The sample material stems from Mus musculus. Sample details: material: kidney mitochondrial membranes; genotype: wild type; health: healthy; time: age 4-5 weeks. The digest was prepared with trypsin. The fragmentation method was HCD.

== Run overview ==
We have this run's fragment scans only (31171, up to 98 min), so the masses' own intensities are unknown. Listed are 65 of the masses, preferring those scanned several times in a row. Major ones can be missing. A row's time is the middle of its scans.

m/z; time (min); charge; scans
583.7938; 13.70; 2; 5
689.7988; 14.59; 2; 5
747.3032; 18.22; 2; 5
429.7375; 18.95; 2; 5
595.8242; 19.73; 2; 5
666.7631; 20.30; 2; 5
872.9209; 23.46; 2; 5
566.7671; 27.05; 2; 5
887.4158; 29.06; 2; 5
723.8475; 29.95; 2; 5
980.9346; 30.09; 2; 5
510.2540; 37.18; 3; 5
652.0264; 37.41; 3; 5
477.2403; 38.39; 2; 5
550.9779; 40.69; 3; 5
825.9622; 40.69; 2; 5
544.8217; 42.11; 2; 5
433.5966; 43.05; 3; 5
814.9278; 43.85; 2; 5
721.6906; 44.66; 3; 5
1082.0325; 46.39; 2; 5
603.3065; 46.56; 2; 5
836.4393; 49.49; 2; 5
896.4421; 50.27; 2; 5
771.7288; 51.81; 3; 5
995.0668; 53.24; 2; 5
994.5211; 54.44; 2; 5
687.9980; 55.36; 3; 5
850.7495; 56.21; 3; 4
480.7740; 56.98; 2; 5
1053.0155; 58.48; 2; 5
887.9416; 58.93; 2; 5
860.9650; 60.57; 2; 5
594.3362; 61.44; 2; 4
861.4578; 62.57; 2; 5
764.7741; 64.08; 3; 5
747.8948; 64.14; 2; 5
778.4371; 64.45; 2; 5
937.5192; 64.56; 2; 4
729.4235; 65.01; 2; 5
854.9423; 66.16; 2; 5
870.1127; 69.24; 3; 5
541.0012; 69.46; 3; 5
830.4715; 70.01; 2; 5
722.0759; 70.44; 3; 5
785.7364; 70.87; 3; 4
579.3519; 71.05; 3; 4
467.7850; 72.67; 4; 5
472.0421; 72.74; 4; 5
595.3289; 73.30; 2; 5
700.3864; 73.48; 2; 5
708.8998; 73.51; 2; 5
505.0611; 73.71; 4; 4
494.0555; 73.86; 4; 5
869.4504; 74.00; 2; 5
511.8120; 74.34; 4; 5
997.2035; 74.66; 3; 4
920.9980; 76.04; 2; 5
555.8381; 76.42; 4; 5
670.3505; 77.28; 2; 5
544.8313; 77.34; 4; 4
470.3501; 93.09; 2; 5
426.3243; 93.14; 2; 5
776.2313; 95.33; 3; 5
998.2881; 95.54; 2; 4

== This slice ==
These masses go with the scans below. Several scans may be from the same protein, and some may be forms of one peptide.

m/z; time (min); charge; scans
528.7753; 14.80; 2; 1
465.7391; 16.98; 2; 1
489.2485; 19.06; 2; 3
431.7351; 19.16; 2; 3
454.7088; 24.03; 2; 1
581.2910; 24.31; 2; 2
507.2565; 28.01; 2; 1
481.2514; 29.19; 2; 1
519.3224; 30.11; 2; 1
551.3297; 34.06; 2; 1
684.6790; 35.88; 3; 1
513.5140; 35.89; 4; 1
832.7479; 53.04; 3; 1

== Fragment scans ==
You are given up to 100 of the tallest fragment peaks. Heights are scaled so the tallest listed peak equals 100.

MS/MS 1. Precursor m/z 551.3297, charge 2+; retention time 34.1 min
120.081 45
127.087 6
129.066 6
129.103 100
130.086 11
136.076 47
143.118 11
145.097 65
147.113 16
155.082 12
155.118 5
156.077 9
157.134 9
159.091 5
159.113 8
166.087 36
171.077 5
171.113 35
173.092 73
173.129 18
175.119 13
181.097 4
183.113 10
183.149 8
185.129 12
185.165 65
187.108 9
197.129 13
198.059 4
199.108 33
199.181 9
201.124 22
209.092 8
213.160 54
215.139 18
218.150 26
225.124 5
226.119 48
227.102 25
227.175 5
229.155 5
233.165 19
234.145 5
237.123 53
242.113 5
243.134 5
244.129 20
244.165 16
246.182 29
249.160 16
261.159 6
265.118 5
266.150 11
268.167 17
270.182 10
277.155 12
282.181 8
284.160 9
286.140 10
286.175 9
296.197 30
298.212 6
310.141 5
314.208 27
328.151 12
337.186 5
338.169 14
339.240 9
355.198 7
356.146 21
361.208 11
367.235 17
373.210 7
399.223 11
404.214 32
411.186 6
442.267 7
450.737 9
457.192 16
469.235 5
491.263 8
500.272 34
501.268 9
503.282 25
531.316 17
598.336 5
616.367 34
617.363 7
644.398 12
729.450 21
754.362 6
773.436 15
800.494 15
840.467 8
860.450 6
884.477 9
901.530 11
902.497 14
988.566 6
Annotated peaks:
129.103 y1-H2O
130.086 y1-NH3
147.113 y1
173.129 a2
183.113 b2-H2O
201.124 b2
218.150 y2
284.160 b3-H2O
355.198 b4-H2O
373.210 b4
404.214 y4
442.267 y9-H2O++
503.282 y5
616.367 y6
729.450 y7
800.494 y8
901.530 y9
988.566 y10
Possible identities: {"LSTAILVGEAK": "99%"}

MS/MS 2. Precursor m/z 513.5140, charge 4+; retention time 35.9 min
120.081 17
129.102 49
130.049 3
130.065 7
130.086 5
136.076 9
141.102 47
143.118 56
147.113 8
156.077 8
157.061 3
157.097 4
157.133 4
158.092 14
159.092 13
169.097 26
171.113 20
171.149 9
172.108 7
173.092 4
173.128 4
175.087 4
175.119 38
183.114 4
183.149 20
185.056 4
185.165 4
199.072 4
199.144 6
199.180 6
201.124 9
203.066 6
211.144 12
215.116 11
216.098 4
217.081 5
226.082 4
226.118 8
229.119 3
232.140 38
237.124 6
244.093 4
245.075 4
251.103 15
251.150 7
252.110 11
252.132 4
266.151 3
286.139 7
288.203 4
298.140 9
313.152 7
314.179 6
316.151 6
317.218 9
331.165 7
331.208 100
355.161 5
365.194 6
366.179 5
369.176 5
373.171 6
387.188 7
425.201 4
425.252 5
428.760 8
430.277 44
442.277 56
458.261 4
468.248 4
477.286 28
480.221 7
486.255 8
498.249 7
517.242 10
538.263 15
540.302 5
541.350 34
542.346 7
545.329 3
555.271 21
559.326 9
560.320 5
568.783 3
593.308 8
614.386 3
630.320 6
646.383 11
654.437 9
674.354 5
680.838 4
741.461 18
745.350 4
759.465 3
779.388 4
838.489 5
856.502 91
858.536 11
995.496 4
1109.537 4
Annotated peaks:
158.092 y1-NH3
159.092 imm W
175.119 y1
185.056 b2-H2O
203.066 b2
215.116 y2-NH3
232.140 y2
313.152 b3-H2O
314.179 y3-NH3
331.165 b3
331.208 y3
365.194 internal IHN
366.179 internal DIH
430.277 y4
480.221 internal DIHN
498.249 b8++
517.242 b4
555.271 b9++
559.326 y5
630.320 b5
680.838 b12-H2O++
745.350 b6
995.496 b8
1109.537 b9
Possible identities: {"SDKWIDIHNPATNEVVGR": "99%"}
Likely co-fragmented peptide: AVDSLVPIGR (2+), giving b2 171.113, b3 286.139, b4 373.171, y4 442.277, b5 486.255, y7 741.461

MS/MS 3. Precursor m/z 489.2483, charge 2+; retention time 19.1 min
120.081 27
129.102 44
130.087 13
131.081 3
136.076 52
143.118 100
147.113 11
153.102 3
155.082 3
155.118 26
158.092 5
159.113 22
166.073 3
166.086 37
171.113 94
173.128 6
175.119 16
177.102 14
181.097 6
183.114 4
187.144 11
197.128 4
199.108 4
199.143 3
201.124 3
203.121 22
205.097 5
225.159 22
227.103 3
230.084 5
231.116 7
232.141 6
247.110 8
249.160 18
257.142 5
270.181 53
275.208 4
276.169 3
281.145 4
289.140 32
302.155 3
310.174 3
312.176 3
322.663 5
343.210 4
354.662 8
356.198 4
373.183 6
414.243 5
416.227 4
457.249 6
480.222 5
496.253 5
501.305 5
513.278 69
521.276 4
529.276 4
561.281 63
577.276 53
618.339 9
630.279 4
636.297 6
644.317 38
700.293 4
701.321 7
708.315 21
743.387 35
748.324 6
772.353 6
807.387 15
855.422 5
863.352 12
Annotated peaks:
143.118 a2
153.102 b2-H2O
158.092 y1-NH3
171.113 b2
175.119 y1
232.141 y2
257.142 y5-CH4SO++
270.181 b3
289.140 y5++
322.663 y6-CH4SO++
354.662 y6++
416.227 y4-CH4SO
457.249 p-CH4SO++
480.222 y4
513.278 y5-CH4SO
577.276 y5
644.317 y6-CH4SO
708.315 y6
743.387 y7-CH4SO
807.387 y7
Possible identities: {"AVVMPTM(+15.99)GR": "95%"}

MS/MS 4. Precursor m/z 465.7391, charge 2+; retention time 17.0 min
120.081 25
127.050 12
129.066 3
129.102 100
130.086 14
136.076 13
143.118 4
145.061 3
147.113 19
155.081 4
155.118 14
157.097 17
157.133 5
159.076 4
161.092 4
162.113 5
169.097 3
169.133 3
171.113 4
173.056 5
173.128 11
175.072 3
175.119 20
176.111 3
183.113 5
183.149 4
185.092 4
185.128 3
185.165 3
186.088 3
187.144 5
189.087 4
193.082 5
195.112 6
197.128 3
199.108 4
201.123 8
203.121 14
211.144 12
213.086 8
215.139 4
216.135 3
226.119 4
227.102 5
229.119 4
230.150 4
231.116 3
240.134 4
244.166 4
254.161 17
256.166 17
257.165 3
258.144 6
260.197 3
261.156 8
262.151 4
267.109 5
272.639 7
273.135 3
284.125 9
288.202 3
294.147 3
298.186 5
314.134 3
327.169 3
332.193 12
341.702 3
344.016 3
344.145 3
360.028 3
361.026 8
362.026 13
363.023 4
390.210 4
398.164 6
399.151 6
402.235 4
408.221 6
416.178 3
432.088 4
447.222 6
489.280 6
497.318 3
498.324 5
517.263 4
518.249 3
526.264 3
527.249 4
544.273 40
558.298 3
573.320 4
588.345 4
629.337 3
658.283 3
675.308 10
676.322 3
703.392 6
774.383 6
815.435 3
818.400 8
Annotated peaks:
129.102 a2
130.086 y1-NH3
147.113 y1
157.097 b2
256.166 b3
261.156 y2
272.639 y5++
284.125 internal PDA
332.193 y3
398.164 internal PDAN
447.222 y4
526.264 y5-H2O
527.249 y5-NH3
544.273 y5
658.283 y6-NH3
675.308 y6
774.383 y7
Possible identities: {"GVVMPDANK": "99%"}

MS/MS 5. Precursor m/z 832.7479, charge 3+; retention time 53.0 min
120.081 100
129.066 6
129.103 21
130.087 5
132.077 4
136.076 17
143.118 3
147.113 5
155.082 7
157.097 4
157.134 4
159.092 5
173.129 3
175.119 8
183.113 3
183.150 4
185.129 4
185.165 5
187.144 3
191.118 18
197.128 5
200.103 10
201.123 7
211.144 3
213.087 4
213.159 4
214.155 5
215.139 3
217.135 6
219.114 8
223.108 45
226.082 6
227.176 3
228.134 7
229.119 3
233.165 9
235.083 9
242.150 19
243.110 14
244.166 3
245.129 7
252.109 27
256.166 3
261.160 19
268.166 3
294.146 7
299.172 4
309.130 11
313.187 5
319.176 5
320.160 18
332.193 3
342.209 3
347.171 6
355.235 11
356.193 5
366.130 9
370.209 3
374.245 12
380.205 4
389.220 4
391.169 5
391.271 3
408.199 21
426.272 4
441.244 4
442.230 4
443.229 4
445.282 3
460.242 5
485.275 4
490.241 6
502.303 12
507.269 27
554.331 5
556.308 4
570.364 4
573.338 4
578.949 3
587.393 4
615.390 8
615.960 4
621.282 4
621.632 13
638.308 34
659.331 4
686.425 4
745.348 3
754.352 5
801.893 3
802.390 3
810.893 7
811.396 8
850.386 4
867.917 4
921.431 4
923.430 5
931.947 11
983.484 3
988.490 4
Annotated peaks:
120.081 imm F
129.066 internal GA
129.103 internal GV-CO
157.097 internal GV
185.165 internal LV-CO
187.144 internal TL-CO
191.118 internal AF-CO
197.128 internal TL-H2O
200.103 internal GAA
213.087 internal PD
213.159 internal LV
214.155 internal QL-CO
215.139 internal TL
219.114 internal AF
223.108 y2
228.134 internal LN
235.083 b2-NH3
242.150 internal QL
243.110 internal NQ
245.129 b5-H2O++
252.109 b2
256.166 internal GVV
294.146 y3
299.172 internal VGAA
309.130 b3
347.171 y4-H2O
356.193 internal LNQ
380.205 a4
391.169 b4-NH3
408.199 b4
443.229 internal ANKE
490.241 b5-NH3
507.269 b5
621.282 b6-NH3
638.308 b6
745.348 b14-H2O++
754.352 b14++
801.893 b15-H2O++
802.390 b15-H2O++ isotope
810.893 b15++
811.396 b15++ isotope
850.386 b8
867.917 b16++
921.431 b9
923.430 b17-NH3++
931.947 b17++
988.490 b18++
Possible identities: {"NHGVVMPDANKENTLNQLVGAAFG": "99%"}

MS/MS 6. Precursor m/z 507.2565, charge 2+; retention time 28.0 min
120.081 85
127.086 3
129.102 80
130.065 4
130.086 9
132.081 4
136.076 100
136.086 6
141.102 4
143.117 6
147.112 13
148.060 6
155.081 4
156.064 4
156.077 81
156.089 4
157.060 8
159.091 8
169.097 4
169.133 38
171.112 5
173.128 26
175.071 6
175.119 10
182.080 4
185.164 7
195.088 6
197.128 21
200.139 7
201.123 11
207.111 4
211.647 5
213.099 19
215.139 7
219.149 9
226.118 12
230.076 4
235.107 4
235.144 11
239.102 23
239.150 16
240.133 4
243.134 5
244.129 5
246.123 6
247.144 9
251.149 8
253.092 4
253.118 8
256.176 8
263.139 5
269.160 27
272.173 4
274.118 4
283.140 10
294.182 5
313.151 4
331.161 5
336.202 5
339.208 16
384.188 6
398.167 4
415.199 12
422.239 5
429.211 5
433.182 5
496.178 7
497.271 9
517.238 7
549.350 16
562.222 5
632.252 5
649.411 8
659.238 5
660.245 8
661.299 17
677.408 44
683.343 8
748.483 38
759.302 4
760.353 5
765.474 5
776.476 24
Annotated peaks:
156.077 y1
159.091 imm W
175.071 a2
240.133 y4-H2O++
251.149 y2-H2O
269.160 y2
313.151 b3-H2O
331.161 b3
384.188 y3
497.271 y4
517.238 b4
683.343 y5
Possible identities: {"SDKWIDIH": "98%"}

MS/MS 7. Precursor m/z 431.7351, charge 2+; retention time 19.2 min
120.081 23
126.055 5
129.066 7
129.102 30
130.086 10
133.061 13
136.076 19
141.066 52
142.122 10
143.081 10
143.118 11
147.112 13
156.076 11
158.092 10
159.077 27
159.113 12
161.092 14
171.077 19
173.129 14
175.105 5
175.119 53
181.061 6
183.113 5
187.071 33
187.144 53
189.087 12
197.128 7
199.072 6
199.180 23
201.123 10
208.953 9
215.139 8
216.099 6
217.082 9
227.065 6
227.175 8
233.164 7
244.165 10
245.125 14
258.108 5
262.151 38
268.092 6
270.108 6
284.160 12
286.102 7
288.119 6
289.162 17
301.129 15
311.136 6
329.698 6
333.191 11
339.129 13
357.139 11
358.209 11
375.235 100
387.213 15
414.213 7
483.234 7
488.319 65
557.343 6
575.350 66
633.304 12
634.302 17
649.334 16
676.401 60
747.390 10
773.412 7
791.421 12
Annotated peaks:
158.092 y1-NH3
159.077 a2
161.092 internal TS-CO
171.077 internal TS-H2O
173.129 internal SI-CO
175.119 y1
183.113 internal SI-H2O
187.071 b2
189.087 internal TS
199.072 internal DT-H2O
199.180 internal IL-CO
201.123 internal SI
217.082 internal DT
227.175 internal IL
245.125 y2-NH3
262.151 y2
270.108 b3-H2O
288.119 b3
329.698 y6-H2O++
357.139 b4-H2O
358.209 y3-NH3
375.235 y3
387.213 y7-H2O++
488.319 y4
557.343 y5-H2O
575.350 y5
676.401 y6
773.412 y7-H2O
791.421 y7
Possible identities: {"ADTSILSR": "99%"}

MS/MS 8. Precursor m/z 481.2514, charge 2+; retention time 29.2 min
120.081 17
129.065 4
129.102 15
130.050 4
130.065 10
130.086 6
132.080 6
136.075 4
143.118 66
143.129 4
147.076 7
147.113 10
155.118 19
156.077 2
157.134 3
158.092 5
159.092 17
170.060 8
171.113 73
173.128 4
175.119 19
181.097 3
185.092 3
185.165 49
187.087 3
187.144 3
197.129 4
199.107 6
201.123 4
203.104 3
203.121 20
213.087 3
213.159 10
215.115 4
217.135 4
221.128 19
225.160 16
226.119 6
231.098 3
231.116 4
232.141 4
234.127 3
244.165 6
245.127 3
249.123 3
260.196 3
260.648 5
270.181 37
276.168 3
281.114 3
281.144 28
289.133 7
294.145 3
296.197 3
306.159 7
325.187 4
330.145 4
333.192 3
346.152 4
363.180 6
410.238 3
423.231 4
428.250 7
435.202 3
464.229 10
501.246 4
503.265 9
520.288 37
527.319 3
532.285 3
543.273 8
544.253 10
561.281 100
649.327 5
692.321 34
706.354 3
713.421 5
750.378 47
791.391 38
Relative to scan 3, this peptide measures about 15.99 Da lighter. The peaks in common include scan 3's b2, b3, y1 and y2. Moved by the same mass, divided by the ion's charge: that scan's y4 to 464.229, y5 to 561.281, y5++ to 281.144, y6 to 692.321, y7 to 791.391.
Annotated peaks:
143.118 a2
158.092 y1-NH3
171.113 b2
175.119 y1
181.097 internal PT-H2O
199.107 internal PT
203.121 internal VM-CO
215.115 y2-NH3
231.116 internal VM
232.141 y2
270.181 b3
281.144 y5++
330.145 internal MPT
346.152 y3-NH3
363.180 y3
464.229 y4
543.273 y5-H2O
544.253 y5-NH3
561.281 y5
692.321 y6
791.391 y7
Possible identities: {"AVVMPTMGR": "99%"}

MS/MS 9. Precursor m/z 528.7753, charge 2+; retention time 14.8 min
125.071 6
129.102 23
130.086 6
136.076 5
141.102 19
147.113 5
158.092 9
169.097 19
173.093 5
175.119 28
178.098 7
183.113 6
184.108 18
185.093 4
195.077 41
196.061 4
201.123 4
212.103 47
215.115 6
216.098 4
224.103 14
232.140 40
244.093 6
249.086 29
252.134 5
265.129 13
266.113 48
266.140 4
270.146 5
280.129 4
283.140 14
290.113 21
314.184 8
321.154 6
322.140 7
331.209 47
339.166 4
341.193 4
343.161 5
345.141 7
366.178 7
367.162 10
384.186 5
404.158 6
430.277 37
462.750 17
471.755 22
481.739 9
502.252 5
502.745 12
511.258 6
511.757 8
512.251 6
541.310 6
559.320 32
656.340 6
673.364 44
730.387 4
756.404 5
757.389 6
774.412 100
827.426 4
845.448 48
Compared with scan 2, the neutral mass is about 994.49 Da lighter. Shared peaks include that scan's y1, y2, y3, y4 and y5.
Annotated peaks:
141.102 internal PA-CO
158.092 y1-NH3
169.097 internal PA
173.093 internal AT
175.119 y1
184.108 a2
195.077 b2-NH3
212.103 b2
215.115 y2-NH3
216.098 internal TN
232.140 y2
244.093 internal NE
252.134 internal PAT-H2O
265.129 b3-H2O
266.113 b3-NH3
270.146 internal PAT
283.140 b3
314.184 y3-NH3
331.209 y3
343.161 internal NEV
345.141 internal TNE
366.178 b4-H2O
367.162 b4-NH3
384.186 b4
430.277 y4
462.750 y9-H2O++
471.755 y9++
541.310 y5-H2O
559.320 y5
656.340 y6-NH3
673.364 y6
756.404 y7-H2O
757.389 y7-NH3
774.412 y7
845.448 y8
Possible identities: {"NPATNEVVGR": "99%"}

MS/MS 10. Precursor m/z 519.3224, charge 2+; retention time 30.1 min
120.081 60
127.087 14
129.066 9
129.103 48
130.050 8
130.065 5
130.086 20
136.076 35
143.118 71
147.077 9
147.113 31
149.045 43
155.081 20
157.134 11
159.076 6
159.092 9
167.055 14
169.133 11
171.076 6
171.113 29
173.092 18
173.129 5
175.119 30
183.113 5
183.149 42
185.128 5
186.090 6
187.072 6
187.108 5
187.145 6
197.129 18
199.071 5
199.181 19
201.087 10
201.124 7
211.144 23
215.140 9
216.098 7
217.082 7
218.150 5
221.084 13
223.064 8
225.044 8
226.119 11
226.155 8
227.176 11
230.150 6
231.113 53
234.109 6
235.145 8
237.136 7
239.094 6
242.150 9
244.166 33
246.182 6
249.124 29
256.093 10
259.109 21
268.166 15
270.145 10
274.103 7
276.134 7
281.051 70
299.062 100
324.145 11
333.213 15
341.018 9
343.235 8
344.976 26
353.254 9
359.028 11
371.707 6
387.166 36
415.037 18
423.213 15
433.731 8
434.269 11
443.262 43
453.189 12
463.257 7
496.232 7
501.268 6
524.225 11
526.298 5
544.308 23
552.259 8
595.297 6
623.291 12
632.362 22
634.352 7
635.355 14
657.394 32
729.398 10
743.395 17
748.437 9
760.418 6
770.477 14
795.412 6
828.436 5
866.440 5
Annotated peaks:
129.103 y1-H2O
130.086 y1-NH3
143.118 a2
147.113 y1
171.113 b2
201.124 y2-NH3
218.150 y2
268.166 b3
434.269 y8++
443.262 y4
526.298 y5-H2O
544.308 y5
657.394 y6
770.477 y7
Possible identities: {"LGPLITPQAK": "99%"}

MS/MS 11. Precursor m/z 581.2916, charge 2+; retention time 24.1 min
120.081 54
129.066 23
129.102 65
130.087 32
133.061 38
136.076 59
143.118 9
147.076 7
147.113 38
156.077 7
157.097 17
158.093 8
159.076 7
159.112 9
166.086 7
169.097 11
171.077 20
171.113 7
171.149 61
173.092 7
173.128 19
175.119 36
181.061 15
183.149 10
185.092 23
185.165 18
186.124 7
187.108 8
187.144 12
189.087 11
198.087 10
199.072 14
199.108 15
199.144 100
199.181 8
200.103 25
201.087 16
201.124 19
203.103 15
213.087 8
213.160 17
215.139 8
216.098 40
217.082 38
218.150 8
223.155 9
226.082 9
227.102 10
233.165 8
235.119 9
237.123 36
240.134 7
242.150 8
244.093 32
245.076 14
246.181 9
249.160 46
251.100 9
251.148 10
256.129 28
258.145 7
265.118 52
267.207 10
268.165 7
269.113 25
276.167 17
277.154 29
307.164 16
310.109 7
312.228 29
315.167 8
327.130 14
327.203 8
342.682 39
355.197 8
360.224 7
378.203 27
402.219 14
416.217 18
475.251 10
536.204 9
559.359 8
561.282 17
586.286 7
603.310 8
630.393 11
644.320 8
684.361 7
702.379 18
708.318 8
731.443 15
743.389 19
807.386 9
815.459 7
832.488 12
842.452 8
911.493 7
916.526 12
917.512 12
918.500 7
Compared with scan 3, the neutral mass is about 184.09 Da heavier. The peaks in common include scan 3's y1, y6 and y7. Shifted by that mass: that scan's b2 to 355.197 (b4 here).
Annotated peaks:
157.097 a2
158.093 y1-NH3
175.119 y1
185.092 b2
256.129 b3
327.203 a4
355.197 b4
561.282 y5
644.320 y6-CH4SO
708.318 y6
743.389 y7-CH4SO
807.386 y7
842.452 y8-CH4SO
Possible identities: {"SPAVVM(+15.99)PTMGR": "75%"}

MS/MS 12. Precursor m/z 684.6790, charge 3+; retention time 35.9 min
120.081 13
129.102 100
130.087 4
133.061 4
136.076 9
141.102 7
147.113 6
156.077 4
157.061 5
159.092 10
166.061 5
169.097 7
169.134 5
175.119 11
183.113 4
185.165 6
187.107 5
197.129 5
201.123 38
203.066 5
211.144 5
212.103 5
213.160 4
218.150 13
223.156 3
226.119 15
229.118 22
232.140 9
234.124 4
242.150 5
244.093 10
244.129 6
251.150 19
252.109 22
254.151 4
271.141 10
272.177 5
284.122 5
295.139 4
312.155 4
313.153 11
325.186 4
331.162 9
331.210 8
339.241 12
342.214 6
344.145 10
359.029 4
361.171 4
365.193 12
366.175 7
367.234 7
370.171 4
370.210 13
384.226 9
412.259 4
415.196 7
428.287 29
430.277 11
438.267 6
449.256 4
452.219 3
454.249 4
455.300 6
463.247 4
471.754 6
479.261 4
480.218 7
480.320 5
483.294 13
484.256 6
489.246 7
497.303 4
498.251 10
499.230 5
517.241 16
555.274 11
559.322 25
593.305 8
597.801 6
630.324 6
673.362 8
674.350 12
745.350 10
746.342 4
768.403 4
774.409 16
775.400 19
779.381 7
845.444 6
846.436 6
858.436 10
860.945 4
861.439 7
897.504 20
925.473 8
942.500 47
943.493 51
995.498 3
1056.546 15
Annotated peaks:
159.092 imm W
175.119 y1
203.066 b2
232.140 y2
313.153 b3-H2O
331.162 b3
331.210 y3
365.193 internal IHN
366.175 internal DIH
415.196 internal WID
430.277 y4
471.754 y9++
479.261 internal IDIH
480.218 internal DIHN
489.246 b8-H2O++
498.251 b8++
499.230 b4-H2O
517.241 b4
555.274 b9++
559.322 y5
630.324 b5
673.362 y6
745.350 b6
774.409 y7
845.444 y8
858.436 b7
860.945 y15++
925.473 y9-NH3
942.500 y9
995.498 b8
1056.546 y10
Possible identities: {"SDKWIDIHNPATNEVVGR isolated at M+1": "75%", "SDKWIDIHN(+0.98)PATNEVVGR": "10%"}

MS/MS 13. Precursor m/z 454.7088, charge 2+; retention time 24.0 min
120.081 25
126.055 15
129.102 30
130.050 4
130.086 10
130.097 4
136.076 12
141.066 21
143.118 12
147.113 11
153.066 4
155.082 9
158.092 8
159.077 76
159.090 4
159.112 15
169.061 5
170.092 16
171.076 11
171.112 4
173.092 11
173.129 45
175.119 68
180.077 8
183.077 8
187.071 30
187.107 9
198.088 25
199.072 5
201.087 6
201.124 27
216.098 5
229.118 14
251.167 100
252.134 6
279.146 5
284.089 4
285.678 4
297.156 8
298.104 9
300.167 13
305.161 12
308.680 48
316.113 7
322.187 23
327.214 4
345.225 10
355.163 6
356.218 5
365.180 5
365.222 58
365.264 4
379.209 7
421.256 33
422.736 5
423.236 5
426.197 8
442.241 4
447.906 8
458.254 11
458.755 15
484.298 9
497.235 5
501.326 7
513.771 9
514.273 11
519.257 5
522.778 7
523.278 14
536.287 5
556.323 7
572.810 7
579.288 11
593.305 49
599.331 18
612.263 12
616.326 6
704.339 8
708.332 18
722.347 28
Annotated peaks:
120.081 imm F
158.092 y1-NH3
159.077 a2
169.061 b2-H2O
175.119 y1
187.071 b2
297.156 y5++
298.104 b3-H2O
305.161 y2-NH3
316.113 b3
322.187 y2
421.256 y3
519.257 y4-NH3
536.287 y4
593.305 y5
704.339 y6-H2O
722.347 y6
Possible identities: {"DAEGDVFR": "99%"}

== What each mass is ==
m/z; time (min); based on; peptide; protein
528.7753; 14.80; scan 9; NPATNEVVGR; Aldh6a1
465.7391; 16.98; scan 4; GVVMPDANK; Aldh6a1
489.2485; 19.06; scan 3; AVVMPTM(+15.99)GR; Aldh6a1
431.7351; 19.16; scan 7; ADTSILSR; Aldh6a1
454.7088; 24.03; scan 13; DAEGDVFR; Aldh6a1
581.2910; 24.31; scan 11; SPAVVM(+15.99)PTMGR (uncertain); Aldh6a1, if the peptide is right
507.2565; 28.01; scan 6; SDKWIDIH; Aldh6a1
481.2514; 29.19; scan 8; AVVMPTMGR; Aldh6a1
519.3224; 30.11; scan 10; LGPLITPQAK; Aldh6a1
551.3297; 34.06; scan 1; LSTAILVGEAK; Aldh6a1
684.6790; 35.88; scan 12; SDKWIDIHNPATNEVVGR isolated at M+1 (uncertain); Aldh6a1
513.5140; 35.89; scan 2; SDKWIDIHNPATNEVVGR; Aldh6a1
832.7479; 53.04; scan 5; NHGVVMPDANKENTLNQLVGAAFG; Aldh6a1

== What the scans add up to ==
- Scans 1, 2, 3, 4, 5, 6, 7, 8, 9, 10, 12 and 13: 10 peptides of Methylmalonate-semialdehyde/malonate-semialdehyde dehydrogenase [acylating], mitochondrial (Aldh6a1, Q9EQ20). These scans cover residues 53-70, 94-101, 133-140, 288-311, 320-330, 355-364 and 527-535 of its 535 residues. Scan 11 may belong here too.